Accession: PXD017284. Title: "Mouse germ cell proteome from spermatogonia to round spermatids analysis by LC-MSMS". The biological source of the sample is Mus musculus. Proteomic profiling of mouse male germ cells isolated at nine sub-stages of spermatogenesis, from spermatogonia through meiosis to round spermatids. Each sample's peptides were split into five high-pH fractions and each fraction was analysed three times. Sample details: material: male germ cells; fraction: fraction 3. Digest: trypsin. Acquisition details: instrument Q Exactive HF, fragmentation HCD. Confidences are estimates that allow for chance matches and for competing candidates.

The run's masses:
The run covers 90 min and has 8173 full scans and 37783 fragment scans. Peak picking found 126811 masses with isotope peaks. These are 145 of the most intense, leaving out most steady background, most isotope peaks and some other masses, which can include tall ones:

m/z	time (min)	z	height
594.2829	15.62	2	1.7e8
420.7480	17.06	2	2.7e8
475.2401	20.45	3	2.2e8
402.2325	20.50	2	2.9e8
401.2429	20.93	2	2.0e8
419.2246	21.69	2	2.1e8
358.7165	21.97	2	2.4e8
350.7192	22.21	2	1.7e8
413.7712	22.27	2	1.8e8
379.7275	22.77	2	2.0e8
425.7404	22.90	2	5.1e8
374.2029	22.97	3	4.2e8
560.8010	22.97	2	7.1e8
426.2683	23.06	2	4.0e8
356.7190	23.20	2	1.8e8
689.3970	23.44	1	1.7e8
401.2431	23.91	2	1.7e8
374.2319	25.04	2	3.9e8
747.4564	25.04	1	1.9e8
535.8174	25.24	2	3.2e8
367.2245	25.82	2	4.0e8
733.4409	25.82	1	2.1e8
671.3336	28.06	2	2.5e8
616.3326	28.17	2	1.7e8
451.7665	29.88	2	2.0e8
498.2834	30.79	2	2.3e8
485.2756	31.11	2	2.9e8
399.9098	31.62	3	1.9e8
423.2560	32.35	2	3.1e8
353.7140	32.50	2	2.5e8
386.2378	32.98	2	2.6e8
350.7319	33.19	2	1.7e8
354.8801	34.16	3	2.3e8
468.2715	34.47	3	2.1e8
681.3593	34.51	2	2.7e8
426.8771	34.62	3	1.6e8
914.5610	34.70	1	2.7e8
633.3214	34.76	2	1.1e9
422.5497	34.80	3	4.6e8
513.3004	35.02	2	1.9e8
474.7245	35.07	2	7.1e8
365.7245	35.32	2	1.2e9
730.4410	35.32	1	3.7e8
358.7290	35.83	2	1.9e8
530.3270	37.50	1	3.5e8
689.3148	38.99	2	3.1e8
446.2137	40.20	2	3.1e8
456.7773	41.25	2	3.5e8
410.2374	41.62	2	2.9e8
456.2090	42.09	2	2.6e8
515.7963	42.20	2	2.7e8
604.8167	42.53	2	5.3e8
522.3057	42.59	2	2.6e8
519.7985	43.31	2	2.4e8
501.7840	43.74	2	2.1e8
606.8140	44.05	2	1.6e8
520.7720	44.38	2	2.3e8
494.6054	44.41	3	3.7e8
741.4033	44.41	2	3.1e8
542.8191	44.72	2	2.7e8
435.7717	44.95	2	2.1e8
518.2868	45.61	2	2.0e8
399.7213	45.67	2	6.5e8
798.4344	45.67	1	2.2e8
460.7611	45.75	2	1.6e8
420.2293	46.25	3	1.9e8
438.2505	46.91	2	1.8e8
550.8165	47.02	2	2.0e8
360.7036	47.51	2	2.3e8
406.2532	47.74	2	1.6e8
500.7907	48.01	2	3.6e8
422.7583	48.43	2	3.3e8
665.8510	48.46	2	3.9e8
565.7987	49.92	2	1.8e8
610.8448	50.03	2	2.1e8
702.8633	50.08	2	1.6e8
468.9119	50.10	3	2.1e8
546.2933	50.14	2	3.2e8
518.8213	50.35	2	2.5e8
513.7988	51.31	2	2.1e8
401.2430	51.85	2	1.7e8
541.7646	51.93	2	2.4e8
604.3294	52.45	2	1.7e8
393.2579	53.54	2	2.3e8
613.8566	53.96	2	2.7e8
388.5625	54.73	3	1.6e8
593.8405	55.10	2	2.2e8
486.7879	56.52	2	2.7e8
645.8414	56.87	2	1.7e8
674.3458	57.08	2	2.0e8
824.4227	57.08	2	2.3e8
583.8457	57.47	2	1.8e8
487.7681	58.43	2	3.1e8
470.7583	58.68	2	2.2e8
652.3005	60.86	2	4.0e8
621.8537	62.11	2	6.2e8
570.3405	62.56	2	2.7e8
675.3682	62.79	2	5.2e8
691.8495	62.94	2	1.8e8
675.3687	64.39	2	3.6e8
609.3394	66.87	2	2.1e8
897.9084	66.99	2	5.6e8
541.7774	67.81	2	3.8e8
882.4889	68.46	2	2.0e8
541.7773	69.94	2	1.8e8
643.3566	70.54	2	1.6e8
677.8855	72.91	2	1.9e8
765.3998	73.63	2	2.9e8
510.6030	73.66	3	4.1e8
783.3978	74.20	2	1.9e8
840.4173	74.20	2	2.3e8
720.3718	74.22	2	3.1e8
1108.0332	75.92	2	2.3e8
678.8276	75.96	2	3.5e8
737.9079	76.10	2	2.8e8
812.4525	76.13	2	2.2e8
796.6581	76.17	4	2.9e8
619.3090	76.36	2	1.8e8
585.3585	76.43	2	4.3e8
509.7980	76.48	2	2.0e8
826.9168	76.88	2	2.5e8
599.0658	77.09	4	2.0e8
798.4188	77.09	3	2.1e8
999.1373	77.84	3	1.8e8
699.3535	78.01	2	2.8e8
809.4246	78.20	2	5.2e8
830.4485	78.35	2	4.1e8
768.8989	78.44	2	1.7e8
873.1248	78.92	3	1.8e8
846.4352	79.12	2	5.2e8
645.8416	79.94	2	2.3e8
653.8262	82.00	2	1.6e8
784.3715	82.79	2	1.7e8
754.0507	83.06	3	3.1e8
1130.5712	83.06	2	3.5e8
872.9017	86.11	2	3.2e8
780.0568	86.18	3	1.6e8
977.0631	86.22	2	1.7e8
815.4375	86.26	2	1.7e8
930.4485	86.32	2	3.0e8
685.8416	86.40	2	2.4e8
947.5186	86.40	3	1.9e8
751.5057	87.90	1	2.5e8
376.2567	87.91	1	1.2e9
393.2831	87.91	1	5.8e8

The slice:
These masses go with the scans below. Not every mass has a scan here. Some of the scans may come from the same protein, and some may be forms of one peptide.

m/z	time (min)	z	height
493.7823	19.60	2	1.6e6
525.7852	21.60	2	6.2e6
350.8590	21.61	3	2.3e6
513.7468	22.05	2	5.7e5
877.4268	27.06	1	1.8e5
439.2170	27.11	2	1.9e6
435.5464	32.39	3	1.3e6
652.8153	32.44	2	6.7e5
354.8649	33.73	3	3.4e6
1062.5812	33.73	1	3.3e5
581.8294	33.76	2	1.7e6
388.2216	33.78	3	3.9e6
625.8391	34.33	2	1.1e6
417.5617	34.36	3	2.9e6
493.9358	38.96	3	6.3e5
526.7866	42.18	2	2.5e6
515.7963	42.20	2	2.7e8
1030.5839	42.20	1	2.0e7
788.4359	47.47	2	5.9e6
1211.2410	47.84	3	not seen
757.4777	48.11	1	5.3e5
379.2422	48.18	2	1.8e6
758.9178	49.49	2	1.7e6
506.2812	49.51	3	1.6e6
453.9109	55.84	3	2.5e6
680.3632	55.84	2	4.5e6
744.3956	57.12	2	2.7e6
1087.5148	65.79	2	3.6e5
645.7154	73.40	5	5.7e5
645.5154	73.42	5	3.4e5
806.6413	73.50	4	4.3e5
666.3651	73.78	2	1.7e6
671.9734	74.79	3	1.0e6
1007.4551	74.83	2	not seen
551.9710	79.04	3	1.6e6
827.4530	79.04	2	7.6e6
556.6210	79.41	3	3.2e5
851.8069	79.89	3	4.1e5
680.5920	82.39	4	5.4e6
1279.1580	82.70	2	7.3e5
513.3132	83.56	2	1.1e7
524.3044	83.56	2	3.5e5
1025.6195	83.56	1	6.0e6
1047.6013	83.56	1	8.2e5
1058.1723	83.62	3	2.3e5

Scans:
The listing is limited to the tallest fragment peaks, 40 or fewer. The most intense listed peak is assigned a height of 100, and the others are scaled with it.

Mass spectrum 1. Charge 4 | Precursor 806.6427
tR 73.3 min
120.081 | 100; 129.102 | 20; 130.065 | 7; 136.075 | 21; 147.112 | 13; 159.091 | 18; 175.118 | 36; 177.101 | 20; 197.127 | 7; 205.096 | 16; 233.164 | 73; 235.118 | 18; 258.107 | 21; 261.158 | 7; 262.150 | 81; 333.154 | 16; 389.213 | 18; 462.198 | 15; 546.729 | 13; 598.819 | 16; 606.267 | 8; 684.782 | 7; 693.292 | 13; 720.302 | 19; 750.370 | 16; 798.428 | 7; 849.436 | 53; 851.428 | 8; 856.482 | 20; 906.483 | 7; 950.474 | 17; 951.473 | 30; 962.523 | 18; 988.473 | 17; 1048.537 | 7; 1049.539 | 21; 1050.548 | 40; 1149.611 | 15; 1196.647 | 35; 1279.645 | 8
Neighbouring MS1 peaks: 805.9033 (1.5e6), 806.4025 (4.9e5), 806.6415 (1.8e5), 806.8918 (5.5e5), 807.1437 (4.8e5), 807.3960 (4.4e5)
Interpretation: FIPSC(cam)SHHSGLEFEAISQPHIVFVDVDR
P(correct): 0.90
Fragment assignments: immonium F = 120.081; y1 = 175.118; a2 = 233.164; internal PH = 235.118; b2 = 261.158; y3 = 389.213; b10-H2O(2+) = 546.729; y10(2+) = 598.819; y6 = 750.370; y14(2+) = 798.428; y7 = 849.436; y8 = 962.523; y26(3+) = 988.473; y18-H2O(2+) = 1048.537; y10 = 1196.647

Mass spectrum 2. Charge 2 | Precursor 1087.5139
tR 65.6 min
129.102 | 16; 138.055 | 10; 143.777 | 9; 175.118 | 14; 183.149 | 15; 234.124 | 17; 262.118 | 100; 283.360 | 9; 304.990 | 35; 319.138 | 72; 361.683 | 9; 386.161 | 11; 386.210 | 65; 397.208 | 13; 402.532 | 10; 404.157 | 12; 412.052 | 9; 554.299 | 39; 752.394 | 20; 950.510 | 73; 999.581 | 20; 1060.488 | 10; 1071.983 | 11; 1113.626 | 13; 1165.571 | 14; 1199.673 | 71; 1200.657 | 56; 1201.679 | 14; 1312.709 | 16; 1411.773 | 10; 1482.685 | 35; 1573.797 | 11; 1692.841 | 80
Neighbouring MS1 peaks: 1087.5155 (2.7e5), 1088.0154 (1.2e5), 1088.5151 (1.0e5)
Interpretation: NFGYPLGEMSQPTPTPAPGGR
P(correct): 0.90
Fragment assignments: y1 = 175.118; a2 = 234.124; b2 = 262.118; b3 = 319.138; y4 = 386.210; internal PLGE = 397.208; y6 = 554.299; y8 = 752.394; y10 = 950.510; y12 = 1165.571; y15 = 1482.685; y17 = 1692.841

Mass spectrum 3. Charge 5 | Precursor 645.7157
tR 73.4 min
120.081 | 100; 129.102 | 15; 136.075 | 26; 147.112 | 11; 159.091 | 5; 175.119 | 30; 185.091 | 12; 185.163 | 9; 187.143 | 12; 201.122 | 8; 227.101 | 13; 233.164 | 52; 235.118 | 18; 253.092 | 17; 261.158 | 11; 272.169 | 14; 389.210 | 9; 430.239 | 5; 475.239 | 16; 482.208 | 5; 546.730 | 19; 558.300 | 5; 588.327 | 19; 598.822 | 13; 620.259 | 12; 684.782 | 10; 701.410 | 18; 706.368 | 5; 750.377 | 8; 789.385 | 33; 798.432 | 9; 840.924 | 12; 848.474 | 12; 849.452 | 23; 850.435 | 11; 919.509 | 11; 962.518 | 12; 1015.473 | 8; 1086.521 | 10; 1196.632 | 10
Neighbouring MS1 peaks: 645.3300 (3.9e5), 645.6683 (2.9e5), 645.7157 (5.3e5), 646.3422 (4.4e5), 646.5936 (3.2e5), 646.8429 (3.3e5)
Interpretation: FIPSC(cam)SHHSGLEFEAISQPHIVFVDVDR at M+1
P(correct): 0.90
Fragment assignments: immonium F = 120.081; y1 = 175.119; internal PS = 185.091; internal IS = 201.122; a2 = 233.164; internal PH = 235.118; b2 = 261.158; y3 = 389.210; b10-H2O(2+) = 546.730; y10(2+) = 598.822; y12(2+) = 706.368; y6 = 750.377; y14(2+) = 798.432; y7 = 849.452; y8 = 962.518; y10 = 1196.632

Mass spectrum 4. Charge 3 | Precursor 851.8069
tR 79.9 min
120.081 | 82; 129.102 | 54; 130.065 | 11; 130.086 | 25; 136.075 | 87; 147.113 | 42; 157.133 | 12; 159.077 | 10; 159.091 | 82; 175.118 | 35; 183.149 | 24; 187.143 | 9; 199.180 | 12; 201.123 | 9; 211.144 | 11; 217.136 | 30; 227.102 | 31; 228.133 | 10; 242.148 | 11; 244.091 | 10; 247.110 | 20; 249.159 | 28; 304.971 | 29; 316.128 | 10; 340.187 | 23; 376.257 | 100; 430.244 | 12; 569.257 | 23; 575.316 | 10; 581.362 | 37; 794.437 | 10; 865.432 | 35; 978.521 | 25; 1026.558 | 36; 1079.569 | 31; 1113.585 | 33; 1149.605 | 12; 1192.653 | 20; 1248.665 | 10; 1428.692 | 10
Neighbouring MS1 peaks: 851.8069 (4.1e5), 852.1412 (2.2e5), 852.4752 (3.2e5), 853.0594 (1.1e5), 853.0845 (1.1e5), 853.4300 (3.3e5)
Interpretation: KPEIIPLNEDVLLTLGKEEFQK
P(correct): 0.90
Fragment assignments: immonium F = 120.081; y1-H2O = 129.102; y1-NH3 = 130.086; y1 = 147.113; internal PEI = 340.187; internal PLNED = 569.257; b10(2+) = 575.316; b5 = 581.362; y7 = 865.432; y8 = 978.521; y9 = 1079.569; b10 = 1149.605; y10 = 1192.653; b11 = 1248.665

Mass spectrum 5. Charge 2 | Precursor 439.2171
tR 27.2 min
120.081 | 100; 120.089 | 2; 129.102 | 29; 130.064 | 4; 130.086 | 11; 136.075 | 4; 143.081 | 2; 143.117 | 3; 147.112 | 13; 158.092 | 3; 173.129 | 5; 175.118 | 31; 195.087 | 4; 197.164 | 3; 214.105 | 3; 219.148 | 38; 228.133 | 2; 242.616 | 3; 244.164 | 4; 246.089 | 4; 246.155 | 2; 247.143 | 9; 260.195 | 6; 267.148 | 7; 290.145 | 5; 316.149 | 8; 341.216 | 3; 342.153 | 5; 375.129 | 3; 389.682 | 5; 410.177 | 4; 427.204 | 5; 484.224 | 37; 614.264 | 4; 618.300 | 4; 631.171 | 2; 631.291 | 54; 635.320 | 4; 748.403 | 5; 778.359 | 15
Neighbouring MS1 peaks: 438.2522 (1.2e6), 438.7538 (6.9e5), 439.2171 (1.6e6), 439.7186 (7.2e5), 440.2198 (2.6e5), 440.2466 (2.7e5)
Interpretation: VFFGHDR
P(correct): 0.99
Fragment assignments: immonium F = 120.081; y1-NH3 = 158.092; y1 = 175.118; internal GH = 195.087; a2 = 219.148; y4(2+) = 242.616; b2 = 247.143; y2 = 290.145; y5(2+) = 316.149; internal FGH = 342.153; y6(2+) = 389.682; y3-NH3 = 410.177; y3 = 427.204; y4 = 484.224; y5-NH3 = 614.264; y5 = 631.291; y6 = 778.359

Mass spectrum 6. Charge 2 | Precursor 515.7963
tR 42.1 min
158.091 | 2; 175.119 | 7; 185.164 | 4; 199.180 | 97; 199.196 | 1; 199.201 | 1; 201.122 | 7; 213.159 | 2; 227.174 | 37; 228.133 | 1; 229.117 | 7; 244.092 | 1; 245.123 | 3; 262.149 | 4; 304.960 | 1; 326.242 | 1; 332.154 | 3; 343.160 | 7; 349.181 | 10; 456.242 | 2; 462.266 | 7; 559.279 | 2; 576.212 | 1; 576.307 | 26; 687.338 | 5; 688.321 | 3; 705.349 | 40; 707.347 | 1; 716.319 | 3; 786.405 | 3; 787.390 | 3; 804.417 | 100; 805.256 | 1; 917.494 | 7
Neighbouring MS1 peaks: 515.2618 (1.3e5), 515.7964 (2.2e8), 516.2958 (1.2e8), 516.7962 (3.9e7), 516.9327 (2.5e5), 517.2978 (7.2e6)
Interpretation: LIVENLSSR
P(correct): 0.99
Fragment assignments: y1-NH3 = 158.091; y1 = 175.119; internal IV-CO = 185.164; a2 = 199.180; internal LS = 201.122; internal IV = 213.159; b2 = 227.174; internal NL = 228.133; internal VE = 229.117; internal EN = 244.092; y2-NH3 = 245.123; y2 = 262.149; b3 = 326.242; y3-NH3 = 332.154; internal VEN = 343.160; y3 = 349.181; internal IVEN = 456.242; y4 = 462.266; y5-NH3 = 559.279; y5 = 576.307; y6-H2O = 687.338; y6-NH3 = 688.321; y6 = 705.349; y7-H2O = 786.405; y7-NH3 = 787.390; y7 = 804.417; y8 = 917.494

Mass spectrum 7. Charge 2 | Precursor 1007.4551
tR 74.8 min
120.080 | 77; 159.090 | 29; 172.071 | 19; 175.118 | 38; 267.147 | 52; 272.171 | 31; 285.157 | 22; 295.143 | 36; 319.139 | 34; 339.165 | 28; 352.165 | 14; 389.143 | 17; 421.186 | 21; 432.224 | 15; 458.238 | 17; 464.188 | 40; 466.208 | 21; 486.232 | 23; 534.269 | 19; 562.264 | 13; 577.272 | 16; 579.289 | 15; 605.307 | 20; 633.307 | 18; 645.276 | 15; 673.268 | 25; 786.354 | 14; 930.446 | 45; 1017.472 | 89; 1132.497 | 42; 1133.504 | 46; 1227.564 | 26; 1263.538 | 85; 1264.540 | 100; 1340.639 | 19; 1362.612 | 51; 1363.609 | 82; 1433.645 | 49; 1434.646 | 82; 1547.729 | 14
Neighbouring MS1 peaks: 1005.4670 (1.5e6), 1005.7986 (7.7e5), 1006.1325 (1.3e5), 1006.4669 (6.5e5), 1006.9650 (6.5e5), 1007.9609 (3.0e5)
Interpretation: SDWFHISEFQC(cam)TSQLK at M+1
P(correct): 0.50
Fragment assignments: immonium F = 120.080; immonium W = 159.090; b3 = 389.143; y9-NH3(2+) = 562.264; a5 = 645.276; b5 = 673.268; b6 = 786.354; y10 = 1227.564; y11 = 1340.639

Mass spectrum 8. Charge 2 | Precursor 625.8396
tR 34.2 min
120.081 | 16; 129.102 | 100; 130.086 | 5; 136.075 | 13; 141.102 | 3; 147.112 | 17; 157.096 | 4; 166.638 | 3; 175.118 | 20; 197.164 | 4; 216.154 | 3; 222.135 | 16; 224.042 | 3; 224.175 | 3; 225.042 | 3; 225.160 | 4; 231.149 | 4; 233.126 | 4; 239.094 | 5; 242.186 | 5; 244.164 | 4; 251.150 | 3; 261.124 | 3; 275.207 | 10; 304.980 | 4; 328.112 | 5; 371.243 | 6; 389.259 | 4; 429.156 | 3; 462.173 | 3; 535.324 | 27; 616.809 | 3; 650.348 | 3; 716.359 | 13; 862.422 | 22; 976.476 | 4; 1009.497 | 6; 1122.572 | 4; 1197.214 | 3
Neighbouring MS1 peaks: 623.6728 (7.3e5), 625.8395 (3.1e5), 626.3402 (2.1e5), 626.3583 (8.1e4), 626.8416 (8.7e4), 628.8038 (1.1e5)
Interpretation: KLFPDDPYKK
P(correct): 0.99
Fragment assignments: immonium F = 120.081; y1-H2O = 129.102; y1-NH3 = 130.086; immonium Y = 136.075; y1 = 147.112; b2-H2O = 224.175; b2-NH3 = 225.160; internal PY-CO = 233.126; b2 = 242.186; internal PY = 261.124; y2 = 275.207; internal PDD = 328.112; b3-H2O = 371.243; y4 = 535.324; y5 = 650.348; b6 = 716.359; y7 = 862.422; b8 = 976.476; y8 = 1009.497; y9 = 1122.572

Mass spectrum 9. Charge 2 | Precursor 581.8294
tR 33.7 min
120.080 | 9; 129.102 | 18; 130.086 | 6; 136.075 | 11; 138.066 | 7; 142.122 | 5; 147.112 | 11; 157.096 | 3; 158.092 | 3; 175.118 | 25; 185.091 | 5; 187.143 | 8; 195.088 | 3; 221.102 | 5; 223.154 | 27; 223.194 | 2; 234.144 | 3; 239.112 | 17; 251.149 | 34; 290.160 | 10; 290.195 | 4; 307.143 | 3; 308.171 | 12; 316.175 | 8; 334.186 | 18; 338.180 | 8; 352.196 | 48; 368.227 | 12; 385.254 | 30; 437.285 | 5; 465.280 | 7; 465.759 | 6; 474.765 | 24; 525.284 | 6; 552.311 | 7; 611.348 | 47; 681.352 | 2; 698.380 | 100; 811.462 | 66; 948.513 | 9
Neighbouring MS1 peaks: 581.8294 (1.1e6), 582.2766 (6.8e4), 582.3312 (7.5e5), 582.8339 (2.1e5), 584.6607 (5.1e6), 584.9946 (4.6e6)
Interpretation: LTHLSPEPLR
P(correct): 0.99
Fragment assignments: internal SP-CO = 157.096; y1-NH3 = 158.092; y1 = 175.118; internal SP = 185.091; a2 = 187.143; internal TH-H2O = 221.102; internal HL-CO = 223.154; internal TH = 239.112; internal HL = 251.149; b3-H2O = 334.186; internal HLS = 338.180; b3 = 352.196; y3-NH3 = 368.227; y3 = 385.254; a4 = 437.285; b4 = 465.280; y8-H2O(2+) = 465.759; y8(2+) = 474.765; y9(2+) = 525.284; b5 = 552.311; y5 = 611.348; y6-NH3 = 681.352; y6 = 698.380; y7 = 811.462; y8 = 948.513

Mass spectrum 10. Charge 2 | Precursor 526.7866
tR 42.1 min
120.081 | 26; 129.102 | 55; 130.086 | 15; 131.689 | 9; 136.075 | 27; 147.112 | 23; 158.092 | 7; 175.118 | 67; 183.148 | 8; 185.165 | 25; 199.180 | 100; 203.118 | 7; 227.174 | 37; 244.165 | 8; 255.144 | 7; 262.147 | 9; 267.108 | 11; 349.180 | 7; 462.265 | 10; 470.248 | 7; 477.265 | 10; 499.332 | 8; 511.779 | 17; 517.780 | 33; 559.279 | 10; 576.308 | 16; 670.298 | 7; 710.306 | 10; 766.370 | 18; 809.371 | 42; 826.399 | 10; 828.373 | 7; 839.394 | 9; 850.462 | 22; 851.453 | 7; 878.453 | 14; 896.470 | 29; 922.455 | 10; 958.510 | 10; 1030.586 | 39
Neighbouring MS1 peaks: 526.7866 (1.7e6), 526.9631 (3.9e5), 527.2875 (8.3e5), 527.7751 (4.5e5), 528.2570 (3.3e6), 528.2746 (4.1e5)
Relative to scan 6, the neutral mass is about 21.98 Da heavier. Shared peaks include that scan's b2, y1, y2, y3, y4 and y5. Shifted by that mass: scan 6's y7 to 826.399.
Interpretation: LIVENLSSR, carrying a sodium ion in place of a proton (+21.982 Da) at an undetermined site
P(correct): 0.90
Fragment assignments: y1-NH3 = 158.092; y1 = 175.118; a2 = 199.180; b2 = 227.174; y2 = 262.147; y3 = 349.180; y4 = 462.265; y8(2+) = 470.248; b4 = 477.265; parent-H2O(2+) = 517.780; y5-NH3 = 559.279; y5 = 576.308; y6-NH3 = 710.306; y7-NH3 = 809.371; y7 = 826.399; a8 = 850.462; b8 = 878.453; y8-NH3 = 922.455

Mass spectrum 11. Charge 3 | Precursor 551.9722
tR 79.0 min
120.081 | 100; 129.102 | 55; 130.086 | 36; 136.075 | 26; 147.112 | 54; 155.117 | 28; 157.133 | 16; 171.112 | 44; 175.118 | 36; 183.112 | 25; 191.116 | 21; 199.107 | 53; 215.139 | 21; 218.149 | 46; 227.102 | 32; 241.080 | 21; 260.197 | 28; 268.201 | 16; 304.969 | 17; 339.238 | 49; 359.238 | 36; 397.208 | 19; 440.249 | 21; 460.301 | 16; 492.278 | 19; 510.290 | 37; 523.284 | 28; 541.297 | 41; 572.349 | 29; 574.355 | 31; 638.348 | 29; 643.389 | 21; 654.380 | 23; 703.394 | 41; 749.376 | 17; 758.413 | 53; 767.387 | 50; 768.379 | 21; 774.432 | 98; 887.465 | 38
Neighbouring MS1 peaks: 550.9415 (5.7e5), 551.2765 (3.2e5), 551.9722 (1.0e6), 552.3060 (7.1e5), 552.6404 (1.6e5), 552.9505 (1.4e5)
Interpretation: TPPTLQELAENSLLK
P(correct): 0.99
Fragment assignments: y1-H2O = 129.102; y1-NH3 = 130.086; y1 = 147.112; a2 = 171.112; b2 = 199.107; internal TL = 215.139; y2 = 260.197; b4 = 397.208; internal PTLQ = 440.249; b5-H2O = 492.278; b5 = 510.290; y5 = 574.355; b6 = 638.348; y6 = 703.394; b7-H2O = 749.376; b7 = 767.387; y7 = 774.432

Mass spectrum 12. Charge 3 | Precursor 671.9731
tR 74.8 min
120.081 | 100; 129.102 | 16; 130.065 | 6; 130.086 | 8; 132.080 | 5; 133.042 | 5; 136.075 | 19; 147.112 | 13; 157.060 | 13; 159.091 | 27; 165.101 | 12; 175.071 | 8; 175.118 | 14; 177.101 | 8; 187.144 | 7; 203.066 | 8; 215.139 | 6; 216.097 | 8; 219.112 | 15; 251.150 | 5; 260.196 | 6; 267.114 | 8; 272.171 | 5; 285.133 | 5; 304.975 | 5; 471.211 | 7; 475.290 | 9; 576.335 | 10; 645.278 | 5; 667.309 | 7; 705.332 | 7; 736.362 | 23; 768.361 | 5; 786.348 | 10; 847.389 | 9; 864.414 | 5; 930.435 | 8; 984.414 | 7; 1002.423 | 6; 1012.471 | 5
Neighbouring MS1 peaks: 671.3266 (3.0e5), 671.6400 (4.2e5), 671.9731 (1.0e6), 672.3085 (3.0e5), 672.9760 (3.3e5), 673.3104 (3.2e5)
Interpretation: SDWFHISEFQC(cam)TSQLK at M+1
P(correct): 0.99
Fragment assignments: immonium F = 120.081; y1-H2O = 129.102; y1-NH3 = 130.086; immonium C(cam) = 133.042; y1 = 147.112; immonium W = 159.091; a2 = 175.071; b2 = 203.066; internal SQ = 216.097; internal HI = 251.150; y2 = 260.196; internal FH = 285.133; internal WFH = 471.211; y4 = 475.290; y5 = 576.335; y6 = 736.362; b6 = 786.348; y7-NH3 = 847.389; y7 = 864.414; b8-H2O = 984.414; b8 = 1002.423

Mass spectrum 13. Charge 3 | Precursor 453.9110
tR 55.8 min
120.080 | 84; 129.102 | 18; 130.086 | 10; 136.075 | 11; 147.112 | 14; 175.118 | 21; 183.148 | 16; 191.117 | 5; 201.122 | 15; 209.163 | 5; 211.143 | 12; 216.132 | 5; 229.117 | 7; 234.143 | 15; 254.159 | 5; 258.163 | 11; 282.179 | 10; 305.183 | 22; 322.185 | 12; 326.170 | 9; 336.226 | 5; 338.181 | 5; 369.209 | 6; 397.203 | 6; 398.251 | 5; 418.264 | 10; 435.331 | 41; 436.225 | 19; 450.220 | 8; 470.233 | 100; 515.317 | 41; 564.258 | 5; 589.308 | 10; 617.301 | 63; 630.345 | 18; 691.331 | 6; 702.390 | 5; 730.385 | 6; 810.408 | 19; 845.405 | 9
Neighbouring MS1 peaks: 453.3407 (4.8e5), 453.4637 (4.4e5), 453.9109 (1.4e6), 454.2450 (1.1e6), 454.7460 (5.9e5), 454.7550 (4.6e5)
Interpretation: RPTDFIDPLASK
P(correct): 0.99
Fragment assignments: immonium F = 120.080; y1-H2O = 129.102; y1-NH3 = 130.086; y1 = 147.112; internal PL-CO = 183.148; y4-NH3(2+) = 201.122; internal PL = 211.143; y2-H2O = 216.132; internal ID = 229.117; y2 = 234.143; b2 = 254.159; y5(2+) = 258.163; internal PLA = 282.179; y3 = 305.183; internal IDP = 326.170; b3-NH3 = 338.181; internal PLAS = 369.209; internal DPLA = 397.203; y4 = 418.264; b4 = 470.233; y5 = 515.317; a5 = 589.308; b5 = 617.301; y6 = 630.345; a6 = 702.390; b6 = 730.385; b7 = 845.405

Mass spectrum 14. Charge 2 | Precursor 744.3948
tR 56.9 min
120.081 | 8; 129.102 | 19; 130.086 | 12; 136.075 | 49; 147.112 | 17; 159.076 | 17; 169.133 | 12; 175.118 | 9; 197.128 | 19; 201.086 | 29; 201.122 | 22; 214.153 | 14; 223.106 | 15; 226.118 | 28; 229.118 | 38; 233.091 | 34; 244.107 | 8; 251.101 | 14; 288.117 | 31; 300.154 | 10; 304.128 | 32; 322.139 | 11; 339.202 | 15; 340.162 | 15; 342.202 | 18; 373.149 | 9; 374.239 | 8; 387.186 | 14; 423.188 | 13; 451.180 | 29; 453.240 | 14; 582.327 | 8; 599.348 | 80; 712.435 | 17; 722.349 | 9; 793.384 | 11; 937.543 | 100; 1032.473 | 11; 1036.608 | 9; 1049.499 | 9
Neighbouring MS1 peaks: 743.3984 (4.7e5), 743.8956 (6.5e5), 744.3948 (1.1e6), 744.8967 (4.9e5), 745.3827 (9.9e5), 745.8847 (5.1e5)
Interpretation: YSAEVPQLPQNLK at M+1
P(correct): 0.90
Fragment assignments: y1-H2O = 129.102; y1-NH3 = 130.086; immonium Y = 136.075; y1 = 147.112; internal SA = 159.076; internal VP-CO = 169.133; internal VP = 197.128; internal AE = 201.086; a2 = 223.106; internal PQ = 226.118; b2-H2O = 233.091; b2 = 251.101; internal SAE = 288.117; internal AEV = 300.154; b3-H2O = 304.128; b3 = 322.139; internal PQL = 339.202; internal PQN = 340.162; y3 = 374.239; internal SAEV = 387.186; a4 = 423.188; b4 = 451.180; internal LPQN = 453.240; y5-NH3 = 582.327; y5 = 599.348; y6 = 712.435; y8 = 937.543; y9 = 1036.608
Looks chimeric with: DLLVQQASQC(cam)LSK (2+, m/z 745.38): b2 = 229.118; b3 = 342.202; y6 = 722.349; y7 = 793.384; y9 = 1049.499

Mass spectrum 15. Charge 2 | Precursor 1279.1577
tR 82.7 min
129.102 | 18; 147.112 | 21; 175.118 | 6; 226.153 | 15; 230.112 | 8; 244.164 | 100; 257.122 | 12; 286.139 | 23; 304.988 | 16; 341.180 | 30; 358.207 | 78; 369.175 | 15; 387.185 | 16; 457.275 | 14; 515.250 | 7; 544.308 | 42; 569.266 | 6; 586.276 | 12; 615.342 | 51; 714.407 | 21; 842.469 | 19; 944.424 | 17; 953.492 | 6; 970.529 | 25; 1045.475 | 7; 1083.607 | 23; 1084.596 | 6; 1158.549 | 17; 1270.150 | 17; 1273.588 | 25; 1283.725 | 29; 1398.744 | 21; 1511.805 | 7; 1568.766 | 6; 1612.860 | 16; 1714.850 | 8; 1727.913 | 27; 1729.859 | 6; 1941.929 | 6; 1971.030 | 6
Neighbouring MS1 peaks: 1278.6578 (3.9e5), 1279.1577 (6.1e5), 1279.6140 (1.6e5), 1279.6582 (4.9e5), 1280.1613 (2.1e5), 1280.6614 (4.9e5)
Interpretation: DGLTQADKDTLDSLLQQVASVNPK at M+1
P(correct): 0.99
Fragment assignments: y1-H2O = 129.102; y1 = 147.112; y2-H2O = 226.153; internal TQ = 230.112; y2 = 244.164; internal QQ = 257.122; b3 = 286.139; y3-NH3 = 341.180; y3 = 358.207; b4-H2O = 369.175; b4 = 387.185; y4 = 457.275; b5 = 515.250; y5 = 544.308; b6 = 586.276; y6 = 615.342; y7 = 714.407; y8 = 842.469; b9 = 944.424; y9-NH3 = 953.492; y9 = 970.529; b10 = 1045.475; y10 = 1083.607; b11 = 1158.549; parent-NH3(2+) = 1270.150; b12 = 1273.588; y12 = 1283.725; y13 = 1398.744; b15-H2O = 1568.766; y15 = 1612.860; b16 = 1714.850; y16 = 1727.913; y18 = 1971.030

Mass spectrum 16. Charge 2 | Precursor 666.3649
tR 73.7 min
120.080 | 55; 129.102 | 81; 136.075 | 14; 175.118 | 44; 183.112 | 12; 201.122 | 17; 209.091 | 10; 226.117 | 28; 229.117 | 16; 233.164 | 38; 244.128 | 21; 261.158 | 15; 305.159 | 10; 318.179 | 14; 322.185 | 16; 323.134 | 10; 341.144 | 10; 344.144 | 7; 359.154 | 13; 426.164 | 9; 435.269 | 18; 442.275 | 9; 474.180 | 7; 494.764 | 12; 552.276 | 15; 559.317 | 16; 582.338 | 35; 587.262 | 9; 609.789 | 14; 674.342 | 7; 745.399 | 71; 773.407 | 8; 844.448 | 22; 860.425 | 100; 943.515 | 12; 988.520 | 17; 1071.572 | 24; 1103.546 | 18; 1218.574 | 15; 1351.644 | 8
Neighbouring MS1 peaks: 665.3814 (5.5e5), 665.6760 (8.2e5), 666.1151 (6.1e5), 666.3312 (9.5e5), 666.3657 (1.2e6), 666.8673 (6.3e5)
Interpretation: FLGAVAVDLGVDR
P(correct): 0.99
Fragment assignments: immonium F = 120.080; y1 = 175.118; a2 = 233.164; b2 = 261.158; b3 = 318.179; b6 = 559.317; y6 = 674.342; b8 = 773.407; y8 = 844.448; b10 = 943.515; y11 = 1071.572

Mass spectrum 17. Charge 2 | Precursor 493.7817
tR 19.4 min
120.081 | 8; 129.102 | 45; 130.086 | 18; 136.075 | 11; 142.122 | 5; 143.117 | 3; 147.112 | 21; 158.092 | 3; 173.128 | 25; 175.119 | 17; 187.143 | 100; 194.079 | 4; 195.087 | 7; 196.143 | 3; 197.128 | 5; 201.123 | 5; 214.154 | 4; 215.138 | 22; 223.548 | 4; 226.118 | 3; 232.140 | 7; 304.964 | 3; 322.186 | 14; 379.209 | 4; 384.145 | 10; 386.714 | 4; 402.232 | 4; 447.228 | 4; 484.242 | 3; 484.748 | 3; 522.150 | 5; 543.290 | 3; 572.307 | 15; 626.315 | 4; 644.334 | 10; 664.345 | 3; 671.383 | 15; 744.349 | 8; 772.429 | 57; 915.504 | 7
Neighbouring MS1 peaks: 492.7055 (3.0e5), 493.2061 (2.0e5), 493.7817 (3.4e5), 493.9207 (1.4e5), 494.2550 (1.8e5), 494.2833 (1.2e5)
Interpretation: TITVGRPDK
P(correct): 0.98
Fragment assignments: y1-H2O = 129.102; y1-NH3 = 130.086; y1 = 147.112; internal TV-CO = 173.128; a2 = 187.143; b2-H2O = 197.128; internal TV = 201.123; b2 = 215.138; y7(2+) = 386.714; y5 = 572.307; y6 = 671.383; y7 = 772.429

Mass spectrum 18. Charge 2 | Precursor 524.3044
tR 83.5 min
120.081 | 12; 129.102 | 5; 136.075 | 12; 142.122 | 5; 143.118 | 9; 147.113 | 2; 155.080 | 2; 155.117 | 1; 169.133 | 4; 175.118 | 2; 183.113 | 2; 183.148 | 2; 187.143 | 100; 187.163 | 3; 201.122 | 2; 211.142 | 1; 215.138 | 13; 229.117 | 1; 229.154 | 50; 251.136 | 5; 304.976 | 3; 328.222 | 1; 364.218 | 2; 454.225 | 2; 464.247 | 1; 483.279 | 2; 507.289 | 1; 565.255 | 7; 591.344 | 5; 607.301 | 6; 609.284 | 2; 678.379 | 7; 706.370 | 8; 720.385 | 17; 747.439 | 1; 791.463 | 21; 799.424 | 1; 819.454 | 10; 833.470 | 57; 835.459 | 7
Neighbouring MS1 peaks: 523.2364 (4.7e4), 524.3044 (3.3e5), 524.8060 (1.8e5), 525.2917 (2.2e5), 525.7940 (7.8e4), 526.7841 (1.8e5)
Interpretation: TILEQVLPI with a sodium ion in place of a proton (+21.982 Da); the site is not settled
P(correct): 0.90
Fragment assignments: a2 = 187.143; y2-H2O = 211.142; b2 = 215.138; y2 = 229.154; b3 = 328.222; b5 = 607.301; a6 = 678.379; b6 = 706.370; y6 = 720.385; a7 = 791.463; b7 = 819.454; y7 = 833.470

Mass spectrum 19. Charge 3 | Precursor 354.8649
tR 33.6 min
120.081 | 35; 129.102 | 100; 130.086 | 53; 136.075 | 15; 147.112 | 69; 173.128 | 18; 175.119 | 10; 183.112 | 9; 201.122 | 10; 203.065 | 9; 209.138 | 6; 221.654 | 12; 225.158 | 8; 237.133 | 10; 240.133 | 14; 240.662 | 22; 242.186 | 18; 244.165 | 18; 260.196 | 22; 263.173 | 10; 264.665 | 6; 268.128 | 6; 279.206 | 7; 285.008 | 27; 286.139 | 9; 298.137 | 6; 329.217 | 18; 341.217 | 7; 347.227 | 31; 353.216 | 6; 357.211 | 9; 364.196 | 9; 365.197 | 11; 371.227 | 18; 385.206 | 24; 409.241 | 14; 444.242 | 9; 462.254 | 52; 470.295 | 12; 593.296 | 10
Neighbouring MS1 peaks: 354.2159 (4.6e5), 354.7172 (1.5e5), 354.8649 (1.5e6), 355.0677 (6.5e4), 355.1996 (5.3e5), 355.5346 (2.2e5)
Interpretation: LKEVMDSLK
P(correct): 0.99
Fragment assignments: y1-H2O = 129.102; y1-NH3 = 130.086; y1 = 147.112; internal SL-CO = 173.128; internal SL-H2O = 183.112; internal SL = 201.122; internal DS = 203.065; b2-NH3 = 225.158; b2 = 242.186; y2 = 260.196; y3-H2O = 329.217; y3 = 347.227; b3-H2O = 353.216; internal KEV = 357.211; b3 = 371.227; y4-H2O = 444.242; y4 = 462.254; b4 = 470.295; y5 = 593.296

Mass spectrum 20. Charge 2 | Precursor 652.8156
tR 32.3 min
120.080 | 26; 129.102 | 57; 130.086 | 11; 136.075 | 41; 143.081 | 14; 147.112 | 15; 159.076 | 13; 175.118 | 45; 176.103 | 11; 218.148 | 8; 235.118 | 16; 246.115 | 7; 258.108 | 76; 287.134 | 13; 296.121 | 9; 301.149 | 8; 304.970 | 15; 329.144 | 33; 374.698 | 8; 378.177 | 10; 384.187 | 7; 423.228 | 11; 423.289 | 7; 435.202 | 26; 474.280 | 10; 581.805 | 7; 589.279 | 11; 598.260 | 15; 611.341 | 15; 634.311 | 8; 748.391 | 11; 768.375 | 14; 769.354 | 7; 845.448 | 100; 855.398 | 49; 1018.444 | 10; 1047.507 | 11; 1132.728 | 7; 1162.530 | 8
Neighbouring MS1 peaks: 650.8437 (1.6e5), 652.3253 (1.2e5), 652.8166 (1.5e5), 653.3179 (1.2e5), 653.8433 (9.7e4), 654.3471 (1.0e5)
Interpretation: AADAMPHHWIR
P(correct): 0.99
Fragment assignments: b2 = 143.081; y1 = 175.118; internal PH = 235.118; b3 = 258.108; a4 = 301.149; b4 = 329.144; y5(2+) = 374.698; y6(2+) = 423.228; y3 = 474.280; y4 = 611.341; y5 = 748.391; y6 = 845.448
Looks chimeric with: TGQYSGIYGC(cam)AK (2+, m/z 652.80): y1 = 147.112; b2 = 159.076; y2 = 218.148; b3 = 287.134; y3 = 378.177; y4 = 435.202; y5 = 598.260; y8 = 855.398

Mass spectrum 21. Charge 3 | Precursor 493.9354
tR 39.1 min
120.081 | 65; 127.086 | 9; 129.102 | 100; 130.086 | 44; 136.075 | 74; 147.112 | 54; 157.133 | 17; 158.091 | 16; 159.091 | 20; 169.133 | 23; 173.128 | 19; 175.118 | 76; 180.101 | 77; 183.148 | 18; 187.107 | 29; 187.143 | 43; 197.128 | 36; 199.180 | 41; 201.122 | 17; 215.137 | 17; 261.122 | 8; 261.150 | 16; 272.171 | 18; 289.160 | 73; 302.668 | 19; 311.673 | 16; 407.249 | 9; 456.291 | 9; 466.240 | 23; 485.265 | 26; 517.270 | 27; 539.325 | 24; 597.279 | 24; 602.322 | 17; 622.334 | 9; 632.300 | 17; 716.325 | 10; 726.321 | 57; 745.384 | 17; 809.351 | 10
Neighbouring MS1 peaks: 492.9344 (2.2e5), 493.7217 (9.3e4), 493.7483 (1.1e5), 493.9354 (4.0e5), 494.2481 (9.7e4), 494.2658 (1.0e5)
Interpretation: RLHNTIIDIN(deam)NR
P(correct): 0.90
Lower-ranked matches: RLHNTIIDINN(deam)R [0.05]
The doubt is over which residue is modified.
Fragment assignments for the leading candidate: b2-NH3(2+) = 127.086; y1-NH3 = 158.091; y1 = 175.118; b4(2+) = 261.150; y2 = 289.160; b5-H2O(2+) = 302.668; b5(2+) = 311.673; b3 = 407.249; internal LHNT = 466.240; y4 = 517.270; b5 = 622.334; y5 = 632.300; y6 = 745.384

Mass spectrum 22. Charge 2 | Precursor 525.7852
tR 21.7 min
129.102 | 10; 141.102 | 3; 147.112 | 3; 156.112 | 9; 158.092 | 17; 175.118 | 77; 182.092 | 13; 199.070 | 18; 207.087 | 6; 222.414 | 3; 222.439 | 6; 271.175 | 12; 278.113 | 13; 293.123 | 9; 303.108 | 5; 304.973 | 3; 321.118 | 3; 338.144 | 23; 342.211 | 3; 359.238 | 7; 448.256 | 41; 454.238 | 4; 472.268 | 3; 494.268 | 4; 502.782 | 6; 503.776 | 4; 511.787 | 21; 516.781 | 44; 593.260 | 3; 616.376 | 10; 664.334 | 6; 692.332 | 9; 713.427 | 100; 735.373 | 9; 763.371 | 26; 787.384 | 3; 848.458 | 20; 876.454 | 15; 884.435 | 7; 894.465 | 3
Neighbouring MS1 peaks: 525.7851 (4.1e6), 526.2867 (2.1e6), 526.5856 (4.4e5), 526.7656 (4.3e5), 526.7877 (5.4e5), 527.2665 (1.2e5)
Interpretation: RSFTEAAIR
P(correct): 0.95
Fragment assignments: y1-NH3 = 158.092; y1 = 175.118; y2-NH3 = 271.175; y3-NH3 = 342.211; y3 = 359.238; parent-H2O(2+) = 516.781; b6 = 692.332; a7 = 735.373; b7 = 763.371; a8 = 848.458; b8 = 876.454; y8 = 894.465

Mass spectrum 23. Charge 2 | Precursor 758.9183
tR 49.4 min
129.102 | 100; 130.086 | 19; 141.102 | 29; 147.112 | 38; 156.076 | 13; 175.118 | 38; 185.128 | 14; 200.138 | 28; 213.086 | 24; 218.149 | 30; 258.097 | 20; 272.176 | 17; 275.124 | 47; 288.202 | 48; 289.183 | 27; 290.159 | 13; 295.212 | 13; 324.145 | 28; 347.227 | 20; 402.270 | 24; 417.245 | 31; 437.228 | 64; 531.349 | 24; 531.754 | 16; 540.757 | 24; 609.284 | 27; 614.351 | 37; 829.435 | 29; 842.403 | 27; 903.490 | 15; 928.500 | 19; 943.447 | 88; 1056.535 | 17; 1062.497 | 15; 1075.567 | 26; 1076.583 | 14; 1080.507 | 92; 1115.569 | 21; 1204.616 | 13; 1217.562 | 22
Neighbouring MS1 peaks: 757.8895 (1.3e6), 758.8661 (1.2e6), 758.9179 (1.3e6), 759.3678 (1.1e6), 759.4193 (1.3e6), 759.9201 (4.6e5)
Interpretation: KALEFVTNPDIAAK
P(correct): 0.99
Fragment assignments: y1-H2O = 129.102; y1-NH3 = 130.086; y1 = 147.112; b2 = 200.138; y2 = 218.149; y3 = 289.183; b3-H2O = 295.212; y4 = 402.270; y6 = 614.351; y8 = 829.435; b8 = 903.490; y9 = 928.500; y10 = 1075.567; b10 = 1115.569; y11 = 1204.616

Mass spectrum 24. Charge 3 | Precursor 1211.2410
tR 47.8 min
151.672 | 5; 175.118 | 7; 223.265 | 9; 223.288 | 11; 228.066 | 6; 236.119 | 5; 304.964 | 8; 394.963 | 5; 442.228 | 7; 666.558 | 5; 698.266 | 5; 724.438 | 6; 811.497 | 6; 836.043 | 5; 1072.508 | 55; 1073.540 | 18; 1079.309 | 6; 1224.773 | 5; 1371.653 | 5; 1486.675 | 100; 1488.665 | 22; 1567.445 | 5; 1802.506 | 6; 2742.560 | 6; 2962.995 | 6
Interpretation: unknown

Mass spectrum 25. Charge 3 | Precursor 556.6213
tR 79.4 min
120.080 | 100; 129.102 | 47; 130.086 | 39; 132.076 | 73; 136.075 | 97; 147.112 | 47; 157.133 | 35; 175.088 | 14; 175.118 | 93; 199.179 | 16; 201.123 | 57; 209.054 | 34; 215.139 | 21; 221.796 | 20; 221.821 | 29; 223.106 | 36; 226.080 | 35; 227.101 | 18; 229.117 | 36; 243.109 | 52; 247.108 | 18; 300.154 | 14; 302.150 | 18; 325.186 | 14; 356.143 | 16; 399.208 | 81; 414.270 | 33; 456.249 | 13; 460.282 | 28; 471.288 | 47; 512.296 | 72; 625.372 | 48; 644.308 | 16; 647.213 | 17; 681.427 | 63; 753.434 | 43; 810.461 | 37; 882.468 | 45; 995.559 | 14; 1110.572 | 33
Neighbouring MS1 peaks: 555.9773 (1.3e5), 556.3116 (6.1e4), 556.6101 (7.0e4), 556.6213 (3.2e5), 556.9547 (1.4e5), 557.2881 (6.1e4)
Interpretation: NQMALDLEQLLSHR
P(correct): 0.99
Fragment assignments: y1 = 175.118; b2-NH3 = 226.080; b2 = 243.109; internal ALD = 300.154; b3-H2O = 356.143; y3 = 399.208; y4 = 512.296; y5 = 625.372; y6 = 753.434; y7 = 882.468; y8 = 995.559; y9 = 1110.572
Looks chimeric with: MGLVDQLVEPLGPGIK (3+, m/z 555.98): y1 = 147.112; b3 = 302.150; y4 = 414.270; y5 = 471.288; b6 = 644.308; y7 = 681.427

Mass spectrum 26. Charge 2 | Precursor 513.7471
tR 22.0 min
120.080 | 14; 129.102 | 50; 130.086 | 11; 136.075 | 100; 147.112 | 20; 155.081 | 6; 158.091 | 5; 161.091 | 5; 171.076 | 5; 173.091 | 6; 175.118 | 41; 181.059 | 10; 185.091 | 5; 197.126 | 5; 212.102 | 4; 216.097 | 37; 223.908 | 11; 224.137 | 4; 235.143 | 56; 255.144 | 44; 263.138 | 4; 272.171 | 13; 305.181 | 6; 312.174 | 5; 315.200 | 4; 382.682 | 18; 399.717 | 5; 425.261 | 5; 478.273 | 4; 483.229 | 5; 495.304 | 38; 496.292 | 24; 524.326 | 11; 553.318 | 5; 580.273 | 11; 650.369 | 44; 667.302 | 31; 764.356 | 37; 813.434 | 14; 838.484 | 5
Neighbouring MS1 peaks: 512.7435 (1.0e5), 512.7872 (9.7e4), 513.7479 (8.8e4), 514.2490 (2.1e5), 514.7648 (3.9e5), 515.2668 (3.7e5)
Interpretation: YVPSSGMSAK
P(correct): 0.99
Fragment assignments: y1-H2O = 129.102; y1-NH3 = 130.086; immonium Y = 136.075; y1 = 147.112; internal PS = 185.091; internal VP = 197.126; a2 = 235.143; b2 = 263.138; y3 = 305.181; y8(2+) = 382.682; y6 = 580.273; y7 = 667.302; y8 = 764.356

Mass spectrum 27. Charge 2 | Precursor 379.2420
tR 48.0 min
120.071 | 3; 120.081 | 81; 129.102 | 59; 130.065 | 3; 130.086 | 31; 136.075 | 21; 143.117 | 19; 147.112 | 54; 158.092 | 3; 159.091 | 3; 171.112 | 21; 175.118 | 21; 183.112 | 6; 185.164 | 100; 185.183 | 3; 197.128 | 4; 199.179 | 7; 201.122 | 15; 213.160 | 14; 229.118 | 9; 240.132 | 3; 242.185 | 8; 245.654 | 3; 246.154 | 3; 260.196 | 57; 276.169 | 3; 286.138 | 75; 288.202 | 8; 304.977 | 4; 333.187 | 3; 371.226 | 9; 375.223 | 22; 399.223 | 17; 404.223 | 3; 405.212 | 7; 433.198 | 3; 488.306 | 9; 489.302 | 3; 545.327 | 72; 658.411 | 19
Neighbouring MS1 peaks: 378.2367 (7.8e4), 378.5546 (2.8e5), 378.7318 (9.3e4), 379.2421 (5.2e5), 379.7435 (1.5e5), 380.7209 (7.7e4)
Interpretation: VIGIDLK
P(correct): 0.99
Fragment assignments: y1-H2O = 129.102; y1-NH3 = 130.086; internal IG-CO = 143.117; y1 = 147.112; internal IG = 171.112; a2 = 185.164; internal ID-CO = 201.122; b2 = 213.160; internal ID = 229.118; a3 = 242.185; y2 = 260.196; internal GID = 286.138; y3 = 375.223; internal IGID = 399.223; y4 = 488.306; y5 = 545.327; y6 = 658.411

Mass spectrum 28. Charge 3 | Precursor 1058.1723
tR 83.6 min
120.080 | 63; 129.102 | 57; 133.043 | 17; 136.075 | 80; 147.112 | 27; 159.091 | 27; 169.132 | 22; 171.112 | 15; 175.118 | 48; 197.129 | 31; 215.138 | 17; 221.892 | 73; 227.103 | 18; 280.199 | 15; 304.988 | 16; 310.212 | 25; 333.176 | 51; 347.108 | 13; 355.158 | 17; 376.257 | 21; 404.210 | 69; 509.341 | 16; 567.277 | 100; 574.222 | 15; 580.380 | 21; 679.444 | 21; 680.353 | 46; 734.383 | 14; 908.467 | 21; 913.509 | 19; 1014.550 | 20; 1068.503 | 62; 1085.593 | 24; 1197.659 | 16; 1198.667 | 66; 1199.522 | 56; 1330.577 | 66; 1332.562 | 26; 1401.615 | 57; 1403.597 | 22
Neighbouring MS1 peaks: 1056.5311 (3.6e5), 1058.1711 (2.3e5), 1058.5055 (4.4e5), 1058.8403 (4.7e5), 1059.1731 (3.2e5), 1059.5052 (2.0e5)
Interpretation: KPVIAAVN(deam)GYALGGGC(cam)ELAMMC(cam)DIIYAGEK
P(correct): 0.95
Fragment assignments: y1-H2O = 129.102; immonium C(cam) = 133.043; immonium Y = 136.075; y1 = 147.112; internal PV-CO = 169.132; internal AV = 171.112; internal PV = 197.129; internal PVI = 310.212; y3 = 333.176; y4 = 404.210; b5 = 509.341; y5 = 567.277; b6 = 580.380; b7 = 679.444; y6 = 680.353; y8 = 908.467; b10 = 1014.550; y9 = 1068.503; b11 = 1085.593; b12 = 1198.667; y10 = 1199.522; y11 = 1330.577; y25(2+) = 1332.562; y12 = 1401.615

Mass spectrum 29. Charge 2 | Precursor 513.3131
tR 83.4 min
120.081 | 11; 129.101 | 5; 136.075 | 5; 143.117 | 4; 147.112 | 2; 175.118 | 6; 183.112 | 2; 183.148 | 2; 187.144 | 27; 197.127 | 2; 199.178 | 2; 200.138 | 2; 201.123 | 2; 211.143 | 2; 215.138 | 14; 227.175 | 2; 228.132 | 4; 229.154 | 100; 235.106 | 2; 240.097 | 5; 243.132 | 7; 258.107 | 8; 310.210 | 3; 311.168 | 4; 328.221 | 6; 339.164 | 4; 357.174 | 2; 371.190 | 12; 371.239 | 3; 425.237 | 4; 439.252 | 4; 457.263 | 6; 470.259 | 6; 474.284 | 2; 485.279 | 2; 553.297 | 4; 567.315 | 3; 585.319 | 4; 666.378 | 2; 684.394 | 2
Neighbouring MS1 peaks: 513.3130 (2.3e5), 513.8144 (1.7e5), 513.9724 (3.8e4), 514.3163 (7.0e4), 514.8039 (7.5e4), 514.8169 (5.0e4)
Compared with scan 18, this peptide measures about 21.98 Da lighter. The peaks in common include scan 18's b2, b3 and y2. Moved by the same mass: that scan's b5 to 585.319, b6 to 684.394.
Interpretation: TILEQVLPI
P(correct): 0.99
Fragment assignments: a2 = 187.144; b2-H2O = 197.127; internal IL-CO = 199.178; internal QV-CO = 200.138; y2-H2O = 211.143; b2 = 215.138; internal IL = 227.175; internal QV = 228.132; y2 = 229.154; internal EQ-H2O = 240.097; internal LE = 243.132; internal EQ = 258.107; b3-H2O = 310.210; b3 = 328.221; internal EQV-H2O = 339.164; internal EQV = 357.174; internal LEQ = 371.190; b4-H2O = 439.252; b4 = 457.263; internal LEQV = 470.259; b5-H2O = 567.315; b5 = 585.319; b6-H2O = 666.378; b6 = 684.394

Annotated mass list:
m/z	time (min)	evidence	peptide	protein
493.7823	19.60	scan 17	TITVGRPDK	Scaf1
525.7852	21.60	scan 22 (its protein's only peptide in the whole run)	RSFTEAAIR	Ssx2ip (rests on one peptide)
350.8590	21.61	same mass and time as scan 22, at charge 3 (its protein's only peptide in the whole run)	RSFTEAAIR	Ssx2ip (rests on one peptide)
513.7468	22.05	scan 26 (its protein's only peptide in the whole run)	YVPSSGMSAK	Kmt5b (rests on one peptide)
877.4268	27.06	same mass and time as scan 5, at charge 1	VFFGHDR	Trappc8
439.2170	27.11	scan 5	VFFGHDR	Trappc8
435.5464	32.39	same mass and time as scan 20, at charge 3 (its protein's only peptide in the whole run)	AADAMPHHWIR	Dgke (rests on one peptide)
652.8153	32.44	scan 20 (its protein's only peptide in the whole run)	AADAMPHHWIR	Dgke (rests on one peptide)
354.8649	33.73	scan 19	LKEVMDSLK	Smc4
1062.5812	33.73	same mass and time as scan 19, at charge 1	LKEVMDSLK	Smc4
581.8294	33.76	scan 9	LTHLSPEPLR	Pramel1
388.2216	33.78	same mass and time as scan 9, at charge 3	LTHLSPEPLR	Pramel1
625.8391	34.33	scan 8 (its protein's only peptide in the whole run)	KLFPDDPYKK	Gsto1 (rests on one peptide)
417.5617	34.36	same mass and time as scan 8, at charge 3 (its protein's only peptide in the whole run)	KLFPDDPYKK	Gsto1 (rests on one peptide)
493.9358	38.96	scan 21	RLHNTIIDIN(deam)NR (site uncertain)	Smc4
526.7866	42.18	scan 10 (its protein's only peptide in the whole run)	LIVENLSSR, carrying a sodium ion in place of a proton (+21.982 Da) at an undetermined site	Srsf6 (or a close relative) (rests on one peptide)
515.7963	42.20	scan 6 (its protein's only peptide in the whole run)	LIVENLSSR	Srsf6 (or a close relative) (rests on one peptide)
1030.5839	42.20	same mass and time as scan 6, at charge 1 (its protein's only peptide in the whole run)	LIVENLSSR	Srsf6 (or a close relative) (rests on one peptide)
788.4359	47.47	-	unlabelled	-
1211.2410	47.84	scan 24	unlabelled	-
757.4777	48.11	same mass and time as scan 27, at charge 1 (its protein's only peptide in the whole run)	VIGIDLK	Aifm2 (rests on one peptide)
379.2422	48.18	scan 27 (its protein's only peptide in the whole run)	VIGIDLK	Aifm2 (rests on one peptide)
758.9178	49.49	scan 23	KALEFVTNPDIAAK	Utp20
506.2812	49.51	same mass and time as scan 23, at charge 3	KALEFVTNPDIAAK	Utp20
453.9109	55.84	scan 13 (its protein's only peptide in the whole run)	RPTDFIDPLASK	Ell (rests on one peptide)
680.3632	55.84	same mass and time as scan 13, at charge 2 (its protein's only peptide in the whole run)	RPTDFIDPLASK	Ell (rests on one peptide)
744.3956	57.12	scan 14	YSAEVPQLPQNLK at M+1	-
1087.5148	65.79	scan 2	NFGYPLGEMSQPTPTPAPGGR	Tab1
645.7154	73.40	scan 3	FIPSC(cam)SHHSGLEFEAISQPHIVFVDVDR at M+1	Pramel1
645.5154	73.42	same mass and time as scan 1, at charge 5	FIPSC(cam)SHHSGLEFEAISQPHIVFVDVDR	Pramel1
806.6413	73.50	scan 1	FIPSC(cam)SHHSGLEFEAISQPHIVFVDVDR	Pramel1
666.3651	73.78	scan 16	FLGAVAVDLGVDR	Utp20
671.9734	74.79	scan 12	SDWFHISEFQC(cam)TSQLK at M+1	Pramel1
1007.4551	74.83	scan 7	SDWFHISEFQC(cam)TSQLK at M+1 (only a guess)	Pramel1, if the peptide is right
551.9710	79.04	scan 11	TPPTLQELAENSLLK	Pramel1
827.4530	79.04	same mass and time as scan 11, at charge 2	TPPTLQELAENSLLK	Pramel1
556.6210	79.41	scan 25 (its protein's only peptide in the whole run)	NQMALDLEQLLSHR	Pibf1 (rests on one peptide)
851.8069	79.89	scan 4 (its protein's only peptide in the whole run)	KPEIIPLNEDVLLTLGKEEFQK	Cenpk (rests on one peptide)
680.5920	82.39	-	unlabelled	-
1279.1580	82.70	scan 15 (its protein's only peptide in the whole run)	DGLTQADKDTLDSLLQQVASVNPK at M+1	Ell (rests on one peptide)
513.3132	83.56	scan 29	TILEQVLPI	Dnajb1
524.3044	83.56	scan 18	TILEQVLPI, carrying a sodium ion in place of a proton (+21.982 Da) at an undetermined site	Dnajb1
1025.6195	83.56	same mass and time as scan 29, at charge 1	TILEQVLPI	Dnajb1
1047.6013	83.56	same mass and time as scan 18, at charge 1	TILEQVLPI and a sodium ion in place of a proton (+21.982 Da), position not fixed by the fragments	Dnajb1
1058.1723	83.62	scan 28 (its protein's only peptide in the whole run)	KPVIAAVN(deam)GYALGGGC(cam)ELAMMC(cam)DIIYAGEK	Echs1 (rests on one peptide)

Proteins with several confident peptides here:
- Scans 1, 3, 9, 11 and 12: 4 peptides of Preferentially expressed antigen in melanoma-like protein 1 (Pramel1, Q99MW3). These scans cover residues 5-19, 306-321, 330-339 and 411-438 of its 458 residues. Scan 7 may belong here too.
- Scans 13 and 15: 2 peptides of RNA polymerase II elongation factor ELL (Ell, O08856). These scans cover residues 229-252 and 315-326 of its 602 residues.
- Scans 16 and 23: 2 peptides of Small subunit processome component 20 homolog (Utp20, Q5XG71). These scans cover residues 2653-2665 and 2734-2747 of its 2788 residues.
- Scans 19 and 21: 2 peptides of Structural maintenance of chromosomes protein 4 (Smc4, Q8CG47). These scans cover residues 458-466 and 884-895 of its 1286 residues.